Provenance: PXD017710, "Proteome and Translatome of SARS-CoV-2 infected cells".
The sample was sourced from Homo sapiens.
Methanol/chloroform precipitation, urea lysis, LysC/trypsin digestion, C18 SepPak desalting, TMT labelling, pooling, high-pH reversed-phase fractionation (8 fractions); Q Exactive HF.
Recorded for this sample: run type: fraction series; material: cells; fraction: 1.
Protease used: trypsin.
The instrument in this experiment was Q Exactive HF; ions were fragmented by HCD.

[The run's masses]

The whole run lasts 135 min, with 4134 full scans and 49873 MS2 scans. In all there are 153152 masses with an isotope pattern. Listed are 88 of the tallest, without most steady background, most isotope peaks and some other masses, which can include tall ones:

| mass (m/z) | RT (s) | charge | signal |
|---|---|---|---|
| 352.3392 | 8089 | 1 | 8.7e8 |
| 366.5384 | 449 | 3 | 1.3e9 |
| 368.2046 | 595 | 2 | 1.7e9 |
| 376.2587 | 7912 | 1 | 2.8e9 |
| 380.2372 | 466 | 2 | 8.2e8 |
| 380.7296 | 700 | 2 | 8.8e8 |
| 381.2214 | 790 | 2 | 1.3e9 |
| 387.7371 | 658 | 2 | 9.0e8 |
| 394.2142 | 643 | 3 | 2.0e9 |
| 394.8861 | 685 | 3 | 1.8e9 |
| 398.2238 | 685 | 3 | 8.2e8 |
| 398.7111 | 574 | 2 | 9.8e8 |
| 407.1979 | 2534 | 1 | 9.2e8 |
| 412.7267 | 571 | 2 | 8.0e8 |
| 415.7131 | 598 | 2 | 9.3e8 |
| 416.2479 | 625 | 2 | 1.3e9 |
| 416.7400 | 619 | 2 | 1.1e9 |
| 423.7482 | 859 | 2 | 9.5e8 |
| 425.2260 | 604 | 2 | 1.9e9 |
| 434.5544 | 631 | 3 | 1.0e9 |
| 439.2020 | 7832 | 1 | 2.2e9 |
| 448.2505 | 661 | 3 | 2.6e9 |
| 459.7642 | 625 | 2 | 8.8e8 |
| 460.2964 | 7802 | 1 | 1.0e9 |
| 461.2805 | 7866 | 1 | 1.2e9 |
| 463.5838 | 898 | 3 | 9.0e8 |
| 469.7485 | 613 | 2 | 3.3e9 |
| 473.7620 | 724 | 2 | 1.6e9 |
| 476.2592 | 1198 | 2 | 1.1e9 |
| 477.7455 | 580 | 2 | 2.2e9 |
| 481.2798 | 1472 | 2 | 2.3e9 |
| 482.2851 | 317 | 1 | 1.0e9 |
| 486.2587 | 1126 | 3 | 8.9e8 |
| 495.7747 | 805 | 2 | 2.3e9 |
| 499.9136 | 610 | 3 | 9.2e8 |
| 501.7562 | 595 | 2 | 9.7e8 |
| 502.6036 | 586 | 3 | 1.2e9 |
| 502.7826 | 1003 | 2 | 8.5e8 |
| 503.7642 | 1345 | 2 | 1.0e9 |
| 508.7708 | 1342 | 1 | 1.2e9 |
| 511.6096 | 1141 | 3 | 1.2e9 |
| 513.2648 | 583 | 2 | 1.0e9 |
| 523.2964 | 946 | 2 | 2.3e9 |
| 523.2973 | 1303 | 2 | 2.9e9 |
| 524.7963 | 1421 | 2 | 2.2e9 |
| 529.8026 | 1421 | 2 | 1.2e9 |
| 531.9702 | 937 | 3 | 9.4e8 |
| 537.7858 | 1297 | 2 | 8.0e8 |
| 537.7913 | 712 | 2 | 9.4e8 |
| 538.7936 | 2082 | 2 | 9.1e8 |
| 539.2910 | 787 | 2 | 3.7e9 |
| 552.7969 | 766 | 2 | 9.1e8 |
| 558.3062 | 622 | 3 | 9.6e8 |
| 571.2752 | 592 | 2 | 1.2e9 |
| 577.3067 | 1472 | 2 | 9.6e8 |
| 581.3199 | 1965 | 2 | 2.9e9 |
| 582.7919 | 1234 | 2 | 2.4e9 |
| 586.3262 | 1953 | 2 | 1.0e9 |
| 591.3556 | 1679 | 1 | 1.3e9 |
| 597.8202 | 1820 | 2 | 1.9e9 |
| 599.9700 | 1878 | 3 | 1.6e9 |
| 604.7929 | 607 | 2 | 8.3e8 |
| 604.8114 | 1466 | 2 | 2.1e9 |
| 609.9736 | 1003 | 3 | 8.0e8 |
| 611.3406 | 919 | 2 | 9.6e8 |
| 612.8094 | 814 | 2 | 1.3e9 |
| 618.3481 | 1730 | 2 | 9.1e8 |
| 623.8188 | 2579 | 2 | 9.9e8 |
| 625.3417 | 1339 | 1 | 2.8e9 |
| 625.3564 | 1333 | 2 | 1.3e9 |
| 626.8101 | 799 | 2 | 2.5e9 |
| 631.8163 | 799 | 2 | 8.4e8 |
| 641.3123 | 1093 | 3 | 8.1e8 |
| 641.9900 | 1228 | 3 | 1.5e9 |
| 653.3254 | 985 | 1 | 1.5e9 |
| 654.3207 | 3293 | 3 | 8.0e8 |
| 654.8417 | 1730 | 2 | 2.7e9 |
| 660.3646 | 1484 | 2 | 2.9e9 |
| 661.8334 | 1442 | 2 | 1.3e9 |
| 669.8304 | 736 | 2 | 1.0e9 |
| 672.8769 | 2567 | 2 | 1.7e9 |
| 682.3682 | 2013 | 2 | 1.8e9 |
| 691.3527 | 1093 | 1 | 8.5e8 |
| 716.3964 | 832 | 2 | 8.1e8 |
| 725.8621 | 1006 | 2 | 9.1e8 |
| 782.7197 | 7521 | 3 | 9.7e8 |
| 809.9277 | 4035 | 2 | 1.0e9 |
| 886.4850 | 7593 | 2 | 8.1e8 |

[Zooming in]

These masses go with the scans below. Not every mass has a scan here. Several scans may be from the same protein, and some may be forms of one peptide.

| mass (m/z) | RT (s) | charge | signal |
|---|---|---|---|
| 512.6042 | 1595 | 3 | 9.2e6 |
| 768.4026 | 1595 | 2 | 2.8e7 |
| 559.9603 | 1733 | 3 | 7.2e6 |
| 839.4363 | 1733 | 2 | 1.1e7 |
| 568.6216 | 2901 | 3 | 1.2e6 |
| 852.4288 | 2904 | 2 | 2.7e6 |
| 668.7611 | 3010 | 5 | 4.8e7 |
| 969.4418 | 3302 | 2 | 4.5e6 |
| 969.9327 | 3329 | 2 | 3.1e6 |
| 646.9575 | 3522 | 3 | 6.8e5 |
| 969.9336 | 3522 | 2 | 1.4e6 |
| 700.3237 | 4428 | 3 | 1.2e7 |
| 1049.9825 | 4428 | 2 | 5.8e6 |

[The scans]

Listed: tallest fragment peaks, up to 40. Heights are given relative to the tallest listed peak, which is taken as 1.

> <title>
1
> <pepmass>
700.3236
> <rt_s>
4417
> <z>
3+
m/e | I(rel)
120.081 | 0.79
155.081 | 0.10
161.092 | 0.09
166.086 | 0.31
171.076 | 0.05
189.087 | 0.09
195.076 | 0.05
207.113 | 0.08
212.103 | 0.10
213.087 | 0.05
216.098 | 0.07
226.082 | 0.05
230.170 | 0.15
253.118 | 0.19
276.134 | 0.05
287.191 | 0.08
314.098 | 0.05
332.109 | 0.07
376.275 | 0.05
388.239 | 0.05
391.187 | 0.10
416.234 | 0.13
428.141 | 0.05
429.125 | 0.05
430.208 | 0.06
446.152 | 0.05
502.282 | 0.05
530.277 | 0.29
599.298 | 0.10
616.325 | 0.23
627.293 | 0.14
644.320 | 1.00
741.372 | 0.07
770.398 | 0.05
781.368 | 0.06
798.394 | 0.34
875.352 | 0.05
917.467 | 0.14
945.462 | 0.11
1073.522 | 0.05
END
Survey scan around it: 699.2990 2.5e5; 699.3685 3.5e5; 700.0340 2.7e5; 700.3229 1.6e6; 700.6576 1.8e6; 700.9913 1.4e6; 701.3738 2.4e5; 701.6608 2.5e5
Plausible peptides:
- (tmt)-GENNPGFQNTDDVQTSF	99%
Explained peaks: 120.081 is F immonium | 155.081 is internal PG | 161.092 is internal TS-CO | 166.086 is y1 | 171.076 is internal TS-H2O | 189.087 is internal TS | 212.103 is internal NP | 216.098 is internal NT | 230.170 is cleaved tag | 253.118 is y2 | 276.134 is internal FQ | 287.191 is b1 | 314.098 is internal TDD-H2O | 332.109 is internal TDD | 388.239 is a2 | 416.234 is b2 | 430.208 is internal PGFQ | 446.152 is internal NTDD | 502.282 is a3 | 530.277 is b3 | 616.325 is a4 | 627.293 is b4-NH3 | 644.320 is b4 | 741.372 is b5 | 770.398 is a6 | 781.368 is b6-NH3 | 798.394 is b6 | 917.467 is a7 | 945.462 is b7 | 1073.522 is b8

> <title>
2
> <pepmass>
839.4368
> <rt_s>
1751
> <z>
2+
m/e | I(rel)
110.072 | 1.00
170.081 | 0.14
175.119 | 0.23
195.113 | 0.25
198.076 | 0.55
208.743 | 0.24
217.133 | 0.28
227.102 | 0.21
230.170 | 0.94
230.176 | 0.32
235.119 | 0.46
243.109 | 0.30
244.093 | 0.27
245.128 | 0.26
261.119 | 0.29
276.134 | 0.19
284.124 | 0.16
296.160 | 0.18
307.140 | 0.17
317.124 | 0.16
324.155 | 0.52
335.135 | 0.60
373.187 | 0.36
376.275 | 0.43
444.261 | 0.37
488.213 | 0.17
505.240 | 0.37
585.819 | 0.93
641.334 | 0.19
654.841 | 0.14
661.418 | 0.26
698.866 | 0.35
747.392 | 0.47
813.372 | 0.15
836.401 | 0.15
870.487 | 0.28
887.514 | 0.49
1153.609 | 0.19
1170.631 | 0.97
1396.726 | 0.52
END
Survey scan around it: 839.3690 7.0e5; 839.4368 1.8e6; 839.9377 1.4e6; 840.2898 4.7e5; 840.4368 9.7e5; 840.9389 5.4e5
Plausible peptides:
- (ac)-AAPPEPGEPEERK(tmt)	99%
Explained peaks: 230.170 is cleaved tag | 284.124 is internal EPG | 324.155 is internal PPE | 376.275 is y1 | 585.819 is y8^2 | 641.334 is y9-H2O^2 | 661.418 is y3 | 698.866 is y10^2 | 747.392 is y11^2 | 870.487 is y5-NH3 | 887.514 is y5 | 1153.609 is y8-NH3 | 1170.631 is y8 | 1396.726 is y10

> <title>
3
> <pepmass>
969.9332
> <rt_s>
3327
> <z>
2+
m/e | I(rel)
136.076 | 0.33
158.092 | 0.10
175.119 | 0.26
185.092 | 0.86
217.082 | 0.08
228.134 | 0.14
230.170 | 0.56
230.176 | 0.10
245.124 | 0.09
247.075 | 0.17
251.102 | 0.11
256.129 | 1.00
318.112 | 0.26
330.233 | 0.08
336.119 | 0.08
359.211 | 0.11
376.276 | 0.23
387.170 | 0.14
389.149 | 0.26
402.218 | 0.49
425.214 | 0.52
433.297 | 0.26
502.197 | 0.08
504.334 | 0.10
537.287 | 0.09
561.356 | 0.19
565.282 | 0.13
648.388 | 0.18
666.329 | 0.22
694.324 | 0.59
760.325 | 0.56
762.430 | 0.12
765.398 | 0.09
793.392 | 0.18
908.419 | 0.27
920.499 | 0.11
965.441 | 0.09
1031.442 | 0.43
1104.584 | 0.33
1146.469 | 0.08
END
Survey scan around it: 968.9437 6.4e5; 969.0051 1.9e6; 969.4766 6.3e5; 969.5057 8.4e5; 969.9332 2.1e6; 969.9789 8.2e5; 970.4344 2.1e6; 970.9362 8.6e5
Plausible peptides:
- (tmt)-GDYEVN(deam)GVDGYDYSR	99%
Explained peaks: 136.076 is Y immonium | 158.092 is y1-NH3 | 175.119 is y1 | 230.170 is cleaved tag | 245.124 is y2-NH3 | 251.102 is internal YS | 336.119 is internal DGY | 402.218 is b2 | 425.214 is y3 | 537.287 is a3 | 565.282 is b3 | 666.329 is a4 | 694.324 is b4 | 760.325 is y6 | 765.398 is a5 | 793.392 is b5 | 908.419 is b6 | 965.441 is b7 | 1031.442 is y9 | 1146.469 is y10

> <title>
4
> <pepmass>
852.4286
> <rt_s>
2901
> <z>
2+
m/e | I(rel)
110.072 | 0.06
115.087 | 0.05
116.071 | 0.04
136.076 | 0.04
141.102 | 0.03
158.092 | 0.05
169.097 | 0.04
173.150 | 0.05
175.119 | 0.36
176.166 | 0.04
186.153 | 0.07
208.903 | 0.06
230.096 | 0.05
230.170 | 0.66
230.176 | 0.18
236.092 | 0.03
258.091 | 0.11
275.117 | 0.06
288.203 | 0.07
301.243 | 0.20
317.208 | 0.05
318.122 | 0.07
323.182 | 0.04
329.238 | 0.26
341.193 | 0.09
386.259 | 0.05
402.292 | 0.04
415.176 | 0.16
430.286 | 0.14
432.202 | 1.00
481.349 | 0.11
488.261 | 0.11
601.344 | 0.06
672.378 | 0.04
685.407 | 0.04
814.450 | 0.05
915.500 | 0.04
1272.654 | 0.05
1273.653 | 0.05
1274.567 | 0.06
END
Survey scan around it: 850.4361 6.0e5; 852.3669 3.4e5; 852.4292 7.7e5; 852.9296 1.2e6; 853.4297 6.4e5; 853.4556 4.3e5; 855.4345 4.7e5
Plausible peptides:
- (tmt)-VTPASETLEDPC(cam)R	99%
Explained peaks: 141.102 is internal PA-CO | 158.092 is y1-NH3 | 169.097 is internal PA | 175.119 is y1 | 230.096 is internal PC(cam)-CO | 230.170 is cleaved tag | 258.091 is internal PC(cam) | 301.243 is a1 | 318.122 is y2-NH3 | 329.238 is b1 | 402.292 is a2 | 415.176 is y3-NH3 | 430.286 is b2 | 432.202 is y3 | 685.407 is b5 | 814.450 is b6 | 915.500 is b7 | 1272.654 is b10 | 1273.653 is b10 iso1 | 1274.567 is y11

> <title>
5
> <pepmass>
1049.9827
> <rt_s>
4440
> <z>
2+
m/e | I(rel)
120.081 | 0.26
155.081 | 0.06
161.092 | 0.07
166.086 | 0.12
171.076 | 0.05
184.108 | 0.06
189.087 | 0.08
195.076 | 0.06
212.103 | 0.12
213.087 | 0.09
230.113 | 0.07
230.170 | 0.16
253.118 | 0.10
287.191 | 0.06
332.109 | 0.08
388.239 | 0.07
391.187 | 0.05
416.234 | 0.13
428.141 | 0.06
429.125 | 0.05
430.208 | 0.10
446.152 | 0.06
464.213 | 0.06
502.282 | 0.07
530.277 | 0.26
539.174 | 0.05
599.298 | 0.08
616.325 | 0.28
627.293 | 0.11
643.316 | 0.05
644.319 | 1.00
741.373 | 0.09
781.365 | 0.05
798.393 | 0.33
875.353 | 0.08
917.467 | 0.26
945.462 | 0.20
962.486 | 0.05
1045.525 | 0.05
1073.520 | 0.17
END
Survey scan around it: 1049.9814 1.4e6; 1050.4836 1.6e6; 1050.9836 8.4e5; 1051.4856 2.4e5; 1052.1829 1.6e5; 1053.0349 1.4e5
Same neutral mass as scan 1, at another charge and at about the same time. Recurring here: that scan's b3, b4, b5, b6, b7, b8, y1 and y2.
Plausible peptides:
- (tmt)-GENNPGFQNTDDVQTSF	99%
Explained peaks: 120.081 is F immonium | 155.081 is internal PG | 161.092 is internal TS-CO | 166.086 is y1 | 171.076 is internal TS-H2O | 184.108 is internal NP-CO | 189.087 is internal TS | 212.103 is internal NP | 230.113 is internal QT | 230.170 is cleaved tag | 253.118 is y2 | 287.191 is b1 | 332.109 is internal TDD | 388.239 is a2 | 416.234 is b2 | 430.208 is internal PGFQ | 446.152 is internal NTDD | 464.213 is y4-H2O | 502.282 is a3 | 530.277 is b3 | 616.325 is a4 | 627.293 is b4-NH3 | 644.319 is b4 | 741.373 is b5 | 781.365 is b6-NH3 | 798.393 is b6 | 917.467 is a7 | 945.462 is b7 | 1045.525 is a8 | 1073.520 is b8

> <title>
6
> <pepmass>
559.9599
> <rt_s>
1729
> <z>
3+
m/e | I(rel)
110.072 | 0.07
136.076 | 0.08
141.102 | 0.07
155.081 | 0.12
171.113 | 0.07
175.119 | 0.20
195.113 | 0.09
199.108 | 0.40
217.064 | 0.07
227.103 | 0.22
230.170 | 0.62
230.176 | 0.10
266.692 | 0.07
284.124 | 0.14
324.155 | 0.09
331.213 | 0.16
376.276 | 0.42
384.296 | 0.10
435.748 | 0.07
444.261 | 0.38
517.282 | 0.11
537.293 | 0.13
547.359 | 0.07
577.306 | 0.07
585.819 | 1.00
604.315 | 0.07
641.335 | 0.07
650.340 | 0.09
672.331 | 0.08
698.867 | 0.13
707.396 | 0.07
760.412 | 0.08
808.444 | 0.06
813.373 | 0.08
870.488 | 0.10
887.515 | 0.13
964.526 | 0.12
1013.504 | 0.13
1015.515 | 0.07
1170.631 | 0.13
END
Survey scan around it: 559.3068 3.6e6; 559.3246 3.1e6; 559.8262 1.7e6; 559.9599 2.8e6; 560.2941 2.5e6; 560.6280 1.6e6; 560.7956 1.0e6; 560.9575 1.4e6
The same neutral mass as scan 2, at another charge and at about the same time. Shared peaks include scan 2's y1, y5, y8, y8^2 and y10^2.
Plausible peptides:
- (ac)-AAPPEPGEPEERK(tmt)	99%
Explained peaks: 155.081 is internal PG | 195.113 is internal PP | 199.108 is internal PE-CO | 227.103 is internal PE | 230.170 is cleaved tag | 266.692 is y2^2 | 284.124 is internal EPG | 324.155 is internal PPE | 331.213 is y3^2 | 376.276 is y1 | 435.748 is y5-NH3^2 | 444.261 is y5^2 | 537.293 is y7^2 | 577.306 is y8-NH3^2 | 585.819 is y8^2 | 641.335 is y9-H2O^2 | 650.340 is y9^2 | 698.867 is y10^2 | 870.488 is y5-NH3 | 887.515 is y5 | 1170.631 is y8

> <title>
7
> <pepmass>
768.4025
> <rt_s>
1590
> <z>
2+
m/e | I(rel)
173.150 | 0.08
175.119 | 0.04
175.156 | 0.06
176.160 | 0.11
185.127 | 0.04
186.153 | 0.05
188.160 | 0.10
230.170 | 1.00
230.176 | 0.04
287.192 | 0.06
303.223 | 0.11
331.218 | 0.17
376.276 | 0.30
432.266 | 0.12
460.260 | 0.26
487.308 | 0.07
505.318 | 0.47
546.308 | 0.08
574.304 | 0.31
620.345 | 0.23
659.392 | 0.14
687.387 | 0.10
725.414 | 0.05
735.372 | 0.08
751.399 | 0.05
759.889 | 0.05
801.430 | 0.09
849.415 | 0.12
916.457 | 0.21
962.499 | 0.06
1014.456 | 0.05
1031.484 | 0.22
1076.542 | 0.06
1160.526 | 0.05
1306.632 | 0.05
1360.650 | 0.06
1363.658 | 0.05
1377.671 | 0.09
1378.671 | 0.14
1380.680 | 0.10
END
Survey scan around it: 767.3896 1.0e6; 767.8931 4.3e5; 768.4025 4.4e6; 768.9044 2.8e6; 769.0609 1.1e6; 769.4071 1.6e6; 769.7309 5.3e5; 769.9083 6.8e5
Plausible peptides:
- (tmt)-TENLNDDEK(tmt)	99%
Explained peaks: 230.170 is cleaved tag | 303.223 is a1 | 331.218 is b1 | 376.276 is y1 | 432.266 is a2 | 460.260 is b2 | 487.308 is y2-H2O | 505.318 is y2 | 546.308 is a3 | 574.304 is b3 | 620.345 is y3 | 659.392 is a4 | 687.387 is b4 | 735.372 is y4 | 759.889 is prec-NH3^2 | 801.430 is b5 | 849.415 is y5 | 916.457 is b6 | 962.499 is y6 | 1014.456 is b7-NH3 | 1031.484 is b7 | 1076.542 is y7 | 1160.526 is b8

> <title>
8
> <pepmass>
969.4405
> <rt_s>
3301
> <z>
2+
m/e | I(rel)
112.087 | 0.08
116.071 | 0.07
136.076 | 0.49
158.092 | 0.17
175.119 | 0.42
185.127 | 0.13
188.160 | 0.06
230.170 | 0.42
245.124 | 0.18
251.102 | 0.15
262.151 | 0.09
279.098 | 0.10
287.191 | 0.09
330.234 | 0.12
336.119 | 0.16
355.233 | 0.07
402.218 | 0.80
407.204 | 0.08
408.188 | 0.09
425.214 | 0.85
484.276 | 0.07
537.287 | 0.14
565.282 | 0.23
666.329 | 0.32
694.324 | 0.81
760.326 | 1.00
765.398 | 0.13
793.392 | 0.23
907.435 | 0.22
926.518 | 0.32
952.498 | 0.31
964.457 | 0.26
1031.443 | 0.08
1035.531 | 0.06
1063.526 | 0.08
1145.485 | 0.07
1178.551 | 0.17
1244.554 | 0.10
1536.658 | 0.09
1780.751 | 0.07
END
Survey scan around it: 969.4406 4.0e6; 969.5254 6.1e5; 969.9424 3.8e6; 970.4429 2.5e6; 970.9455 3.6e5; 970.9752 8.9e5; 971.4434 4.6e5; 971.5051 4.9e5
Relative to scan 3, this peptide measures about 0.99 Da lighter. The peaks in common include that scan's b2, b3, b4, b5, y1, y3, y6 and y9. Moved by the same mass: that scan's b6 to 907.435, b7 to 964.457, y10 to 1145.485.
Plausible peptides:
- (tmt)-GDYEVNGVDGYDYSR	99%
Explained peaks: 112.087 is R-NH3 immonium | 136.076 is Y immonium | 158.092 is y1-NH3 | 175.119 is y1 | 230.170 is cleaved tag | 245.124 is y2-NH3 | 251.102 is internal YS | 262.151 is y2 | 279.098 is internal DY | 287.191 is b1 | 336.119 is internal DGY | 402.218 is b2 | 407.204 is y3-H2O | 408.188 is y3-NH3 | 425.214 is y3 | 537.287 is a3 | 565.282 is b3 | 666.329 is a4 | 694.324 is b4 | 760.326 is y6 | 765.398 is a5 | 793.392 is b5 | 907.435 is b6 | 964.457 is b7 | 1031.443 is y9 | 1035.531 is a8 | 1063.526 is b8 | 1145.485 is y10 | 1178.551 is b9 | 1244.554 is y11 | 1536.658 is y13

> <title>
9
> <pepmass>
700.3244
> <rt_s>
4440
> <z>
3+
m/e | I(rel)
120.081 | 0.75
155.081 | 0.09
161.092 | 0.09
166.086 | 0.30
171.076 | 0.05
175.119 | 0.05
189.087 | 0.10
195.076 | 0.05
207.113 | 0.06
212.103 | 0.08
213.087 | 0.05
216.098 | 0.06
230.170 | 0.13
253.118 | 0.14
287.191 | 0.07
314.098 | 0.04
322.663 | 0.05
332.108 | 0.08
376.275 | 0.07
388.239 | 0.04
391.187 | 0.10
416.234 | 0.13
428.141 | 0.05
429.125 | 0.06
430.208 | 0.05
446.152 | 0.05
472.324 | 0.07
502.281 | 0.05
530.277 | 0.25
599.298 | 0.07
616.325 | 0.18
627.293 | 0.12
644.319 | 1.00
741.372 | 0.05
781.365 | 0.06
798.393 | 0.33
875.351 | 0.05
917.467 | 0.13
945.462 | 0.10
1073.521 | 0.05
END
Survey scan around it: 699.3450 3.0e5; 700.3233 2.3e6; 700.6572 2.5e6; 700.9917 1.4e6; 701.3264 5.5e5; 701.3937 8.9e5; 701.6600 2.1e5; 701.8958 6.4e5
Same neutral mass as scan 5, at another charge and at about the same time. Shared peaks include that scan's b3, b4, b5, b6, b7, b8, y1 and y2.
Plausible peptides:
- (tmt)-GENNPGFQNTDDVQTSF	99%
Explained peaks: 120.081 is F immonium | 155.081 is internal PG | 161.092 is internal TS-CO | 166.086 is y1 | 171.076 is internal TS-H2O | 189.087 is internal TS | 212.103 is internal NP | 216.098 is internal NT | 230.170 is cleaved tag | 253.118 is y2 | 287.191 is b1 | 314.098 is internal TDD-H2O | 332.108 is internal TDD | 388.239 is a2 | 416.234 is b2 | 430.208 is internal PGFQ | 446.152 is internal NTDD | 502.281 is a3 | 530.277 is b3 | 616.325 is a4 | 627.293 is b4-NH3 | 644.319 is b4 | 741.372 is b5 | 781.365 is b6-NH3 | 798.393 is b6 | 917.467 is a7 | 945.462 is b7 | 1073.521 is b8

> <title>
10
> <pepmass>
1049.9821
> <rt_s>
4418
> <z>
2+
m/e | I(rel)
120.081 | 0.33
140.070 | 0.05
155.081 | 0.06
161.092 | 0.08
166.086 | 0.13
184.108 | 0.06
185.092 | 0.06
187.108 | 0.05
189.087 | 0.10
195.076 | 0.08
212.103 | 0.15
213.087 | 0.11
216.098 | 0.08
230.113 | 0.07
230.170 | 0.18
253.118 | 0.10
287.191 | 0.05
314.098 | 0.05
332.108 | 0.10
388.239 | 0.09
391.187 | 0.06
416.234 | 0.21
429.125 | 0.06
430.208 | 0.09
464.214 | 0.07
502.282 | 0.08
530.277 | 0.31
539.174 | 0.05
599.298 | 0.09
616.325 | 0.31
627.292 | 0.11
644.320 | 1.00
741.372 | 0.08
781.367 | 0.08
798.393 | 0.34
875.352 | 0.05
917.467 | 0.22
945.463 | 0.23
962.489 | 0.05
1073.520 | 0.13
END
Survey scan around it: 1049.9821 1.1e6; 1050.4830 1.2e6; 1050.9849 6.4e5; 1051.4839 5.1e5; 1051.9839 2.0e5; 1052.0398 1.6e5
Same neutral mass as scan 1, at another charge and at about the same time. Recurring here: that scan's b3, b4, b5, b6, b7, b8, y1 and y2.
Plausible peptides:
- (tmt)-GENNPGFQNTDDVQTSF	99%
Explained peaks: 120.081 is F immonium | 155.081 is internal PG | 161.092 is internal TS-CO | 166.086 is y1 | 184.108 is internal NP-CO | 189.087 is internal TS | 212.103 is internal NP | 216.098 is internal NT | 230.113 is internal QT | 230.170 is cleaved tag | 253.118 is y2 | 287.191 is b1 | 314.098 is internal TDD-H2O | 332.108 is internal TDD | 388.239 is a2 | 416.234 is b2 | 430.208 is internal PGFQ | 464.214 is y4-H2O | 502.282 is a3 | 530.277 is b3 | 616.325 is a4 | 627.292 is b4-NH3 | 644.320 is b4 | 741.372 is b5 | 781.367 is b6-NH3 | 798.393 is b6 | 917.467 is a7 | 945.463 is b7 | 1073.520 is b8

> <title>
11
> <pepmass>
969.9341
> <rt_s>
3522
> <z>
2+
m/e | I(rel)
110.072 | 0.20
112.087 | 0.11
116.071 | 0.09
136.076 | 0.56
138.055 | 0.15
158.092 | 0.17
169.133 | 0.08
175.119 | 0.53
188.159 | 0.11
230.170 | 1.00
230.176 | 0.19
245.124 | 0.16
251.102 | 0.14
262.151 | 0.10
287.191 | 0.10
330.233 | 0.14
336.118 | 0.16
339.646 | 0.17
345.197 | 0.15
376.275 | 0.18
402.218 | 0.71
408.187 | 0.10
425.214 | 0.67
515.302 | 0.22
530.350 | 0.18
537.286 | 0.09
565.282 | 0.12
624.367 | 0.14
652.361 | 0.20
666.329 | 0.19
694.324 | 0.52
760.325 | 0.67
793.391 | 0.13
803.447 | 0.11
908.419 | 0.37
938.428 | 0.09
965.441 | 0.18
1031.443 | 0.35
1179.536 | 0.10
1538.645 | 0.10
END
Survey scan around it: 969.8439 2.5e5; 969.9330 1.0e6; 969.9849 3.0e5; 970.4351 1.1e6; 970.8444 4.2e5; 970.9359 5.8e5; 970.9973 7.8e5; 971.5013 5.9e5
Same precursor as scan 3, but 3 min later. Shared peaks include scan 3's b4, b5, b6, b7, y1, y3, y6 and y9.
Plausible peptides:
- (tmt)-GDYEVN(deam)GVDGYDYSR	99%
Explained peaks: 112.087 is R-NH3 immonium | 136.076 is Y immonium | 158.092 is y1-NH3 | 175.119 is y1 | 230.170 is cleaved tag | 245.124 is y2-NH3 | 251.102 is internal YS | 262.151 is y2 | 287.191 is b1 | 336.118 is internal DGY | 402.218 is b2 | 408.187 is y3-NH3 | 425.214 is y3 | 537.286 is a3 | 565.282 is b3 | 666.329 is a4 | 694.324 is b4 | 760.325 is y6 | 793.391 is b5 | 908.419 is b6 | 965.441 is b7 | 1031.443 is y9 | 1179.536 is b9

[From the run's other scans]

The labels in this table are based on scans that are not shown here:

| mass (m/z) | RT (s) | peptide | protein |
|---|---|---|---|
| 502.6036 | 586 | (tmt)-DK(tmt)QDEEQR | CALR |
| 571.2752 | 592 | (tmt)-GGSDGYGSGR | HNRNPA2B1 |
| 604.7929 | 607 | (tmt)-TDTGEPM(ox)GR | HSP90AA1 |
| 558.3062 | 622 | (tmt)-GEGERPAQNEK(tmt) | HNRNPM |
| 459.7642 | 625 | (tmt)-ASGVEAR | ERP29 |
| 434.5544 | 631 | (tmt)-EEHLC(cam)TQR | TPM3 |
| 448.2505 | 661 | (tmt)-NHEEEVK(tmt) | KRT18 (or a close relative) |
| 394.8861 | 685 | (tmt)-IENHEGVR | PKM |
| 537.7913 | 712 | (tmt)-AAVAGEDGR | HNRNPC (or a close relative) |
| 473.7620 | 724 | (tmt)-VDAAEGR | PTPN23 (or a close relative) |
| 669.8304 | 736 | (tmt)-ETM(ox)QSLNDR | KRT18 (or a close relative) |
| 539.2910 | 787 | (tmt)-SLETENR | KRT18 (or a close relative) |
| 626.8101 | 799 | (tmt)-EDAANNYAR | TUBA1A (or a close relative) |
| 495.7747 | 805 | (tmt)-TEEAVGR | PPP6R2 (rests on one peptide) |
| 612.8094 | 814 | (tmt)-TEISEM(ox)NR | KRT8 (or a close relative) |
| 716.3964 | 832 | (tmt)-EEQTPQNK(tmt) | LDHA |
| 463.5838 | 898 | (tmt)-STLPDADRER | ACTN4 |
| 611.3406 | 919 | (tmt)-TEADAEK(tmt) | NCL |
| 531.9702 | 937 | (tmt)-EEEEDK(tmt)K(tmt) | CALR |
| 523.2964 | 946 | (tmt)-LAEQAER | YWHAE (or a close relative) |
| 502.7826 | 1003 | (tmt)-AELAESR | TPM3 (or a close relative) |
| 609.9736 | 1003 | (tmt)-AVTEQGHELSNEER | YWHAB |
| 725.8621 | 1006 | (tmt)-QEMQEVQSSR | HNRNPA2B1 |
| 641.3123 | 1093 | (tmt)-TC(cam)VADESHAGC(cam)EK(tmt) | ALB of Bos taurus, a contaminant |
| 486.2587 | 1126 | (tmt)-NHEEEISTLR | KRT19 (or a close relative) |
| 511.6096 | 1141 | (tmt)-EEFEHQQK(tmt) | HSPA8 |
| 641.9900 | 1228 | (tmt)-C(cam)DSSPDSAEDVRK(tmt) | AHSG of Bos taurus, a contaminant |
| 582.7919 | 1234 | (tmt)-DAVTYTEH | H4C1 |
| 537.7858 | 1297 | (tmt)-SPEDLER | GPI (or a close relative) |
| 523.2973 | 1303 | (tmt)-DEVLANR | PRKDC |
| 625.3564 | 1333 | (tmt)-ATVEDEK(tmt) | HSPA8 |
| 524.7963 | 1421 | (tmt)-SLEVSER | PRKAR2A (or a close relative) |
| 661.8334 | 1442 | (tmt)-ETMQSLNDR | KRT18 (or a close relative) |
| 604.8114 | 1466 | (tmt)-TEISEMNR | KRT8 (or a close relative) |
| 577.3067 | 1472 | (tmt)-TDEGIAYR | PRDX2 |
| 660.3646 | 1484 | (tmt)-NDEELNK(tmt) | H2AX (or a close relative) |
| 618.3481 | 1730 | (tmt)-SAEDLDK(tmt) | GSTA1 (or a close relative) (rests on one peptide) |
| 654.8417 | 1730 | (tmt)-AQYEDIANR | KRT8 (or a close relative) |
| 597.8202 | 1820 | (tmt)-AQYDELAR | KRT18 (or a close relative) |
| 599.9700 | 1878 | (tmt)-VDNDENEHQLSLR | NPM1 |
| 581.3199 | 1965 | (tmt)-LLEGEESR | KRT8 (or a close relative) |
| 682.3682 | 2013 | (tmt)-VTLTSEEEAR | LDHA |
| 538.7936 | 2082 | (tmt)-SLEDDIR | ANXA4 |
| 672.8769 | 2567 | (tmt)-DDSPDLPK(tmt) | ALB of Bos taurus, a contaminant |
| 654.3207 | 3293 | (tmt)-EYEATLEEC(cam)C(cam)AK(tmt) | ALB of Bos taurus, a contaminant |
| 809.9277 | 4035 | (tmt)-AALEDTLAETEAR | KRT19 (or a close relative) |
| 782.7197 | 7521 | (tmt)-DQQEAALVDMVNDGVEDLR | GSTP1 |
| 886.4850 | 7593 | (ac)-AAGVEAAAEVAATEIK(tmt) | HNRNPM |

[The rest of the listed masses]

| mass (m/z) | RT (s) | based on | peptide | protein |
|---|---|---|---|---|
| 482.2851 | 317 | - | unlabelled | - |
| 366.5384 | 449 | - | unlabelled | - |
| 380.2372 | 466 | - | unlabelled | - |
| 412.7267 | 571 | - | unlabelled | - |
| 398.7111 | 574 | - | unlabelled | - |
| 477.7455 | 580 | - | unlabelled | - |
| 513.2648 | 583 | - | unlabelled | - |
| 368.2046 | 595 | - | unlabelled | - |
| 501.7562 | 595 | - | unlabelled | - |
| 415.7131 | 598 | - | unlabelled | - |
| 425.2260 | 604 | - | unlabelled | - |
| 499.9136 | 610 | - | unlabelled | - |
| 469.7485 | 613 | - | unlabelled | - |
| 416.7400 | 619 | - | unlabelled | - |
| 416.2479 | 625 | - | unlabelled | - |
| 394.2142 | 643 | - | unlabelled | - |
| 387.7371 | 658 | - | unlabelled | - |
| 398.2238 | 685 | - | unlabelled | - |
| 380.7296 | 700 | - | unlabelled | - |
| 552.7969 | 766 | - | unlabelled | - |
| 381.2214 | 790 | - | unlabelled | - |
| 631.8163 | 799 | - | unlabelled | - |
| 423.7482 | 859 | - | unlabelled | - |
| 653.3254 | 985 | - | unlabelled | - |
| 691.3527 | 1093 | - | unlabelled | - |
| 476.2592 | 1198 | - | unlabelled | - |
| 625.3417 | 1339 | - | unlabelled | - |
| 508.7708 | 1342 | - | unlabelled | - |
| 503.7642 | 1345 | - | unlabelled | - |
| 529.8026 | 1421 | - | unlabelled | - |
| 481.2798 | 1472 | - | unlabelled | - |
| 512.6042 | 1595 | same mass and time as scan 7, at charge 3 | (tmt)-TENLNDDEK(tmt) | LCP1 |
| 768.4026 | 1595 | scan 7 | (tmt)-TENLNDDEK(tmt) | LCP1 |
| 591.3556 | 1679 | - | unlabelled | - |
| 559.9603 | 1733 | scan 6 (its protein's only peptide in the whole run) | (ac)-AAPPEPGEPEERK(tmt) | COX20 (rests on one peptide) |
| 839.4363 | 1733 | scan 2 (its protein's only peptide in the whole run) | (ac)-AAPPEPGEPEERK(tmt) | COX20 (rests on one peptide) |
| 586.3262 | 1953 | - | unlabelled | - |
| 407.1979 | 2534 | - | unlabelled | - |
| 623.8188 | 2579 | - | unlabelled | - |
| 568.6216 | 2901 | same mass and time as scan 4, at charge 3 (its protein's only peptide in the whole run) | (tmt)-VTPASETLEDPC(cam)R | TACC3 (rests on one peptide) |
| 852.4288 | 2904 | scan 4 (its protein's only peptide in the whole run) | (tmt)-VTPASETLEDPC(cam)R | TACC3 (rests on one peptide) |
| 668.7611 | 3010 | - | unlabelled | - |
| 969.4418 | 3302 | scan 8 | (tmt)-GDYEVNGVDGYDYSR | ACE2 |
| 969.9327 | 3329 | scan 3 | (tmt)-GDYEVN(deam)GVDGYDYSR | ACE2 |
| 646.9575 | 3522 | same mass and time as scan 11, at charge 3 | (tmt)-GDYEVN(deam)GVDGYDYSR | ACE2 |
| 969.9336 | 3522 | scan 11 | (tmt)-GDYEVN(deam)GVDGYDYSR | ACE2 |
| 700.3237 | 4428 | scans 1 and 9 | (tmt)-GENNPGFQNTDDVQTSF | ACE2 |
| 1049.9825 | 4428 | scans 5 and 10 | (tmt)-GENNPGFQNTDDVQTSF | ACE2 |
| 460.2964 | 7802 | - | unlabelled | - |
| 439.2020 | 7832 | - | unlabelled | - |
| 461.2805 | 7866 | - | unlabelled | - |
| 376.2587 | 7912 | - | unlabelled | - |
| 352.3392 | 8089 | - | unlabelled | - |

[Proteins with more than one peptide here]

- Scans 1, 3, 5, 8, 9, 10 and 11: 2 peptides of Angiotensin-converting enzyme 2 (ACE2, Q9BYF1). These scans cover residues 205-219 and 789-805 of its 805 residues.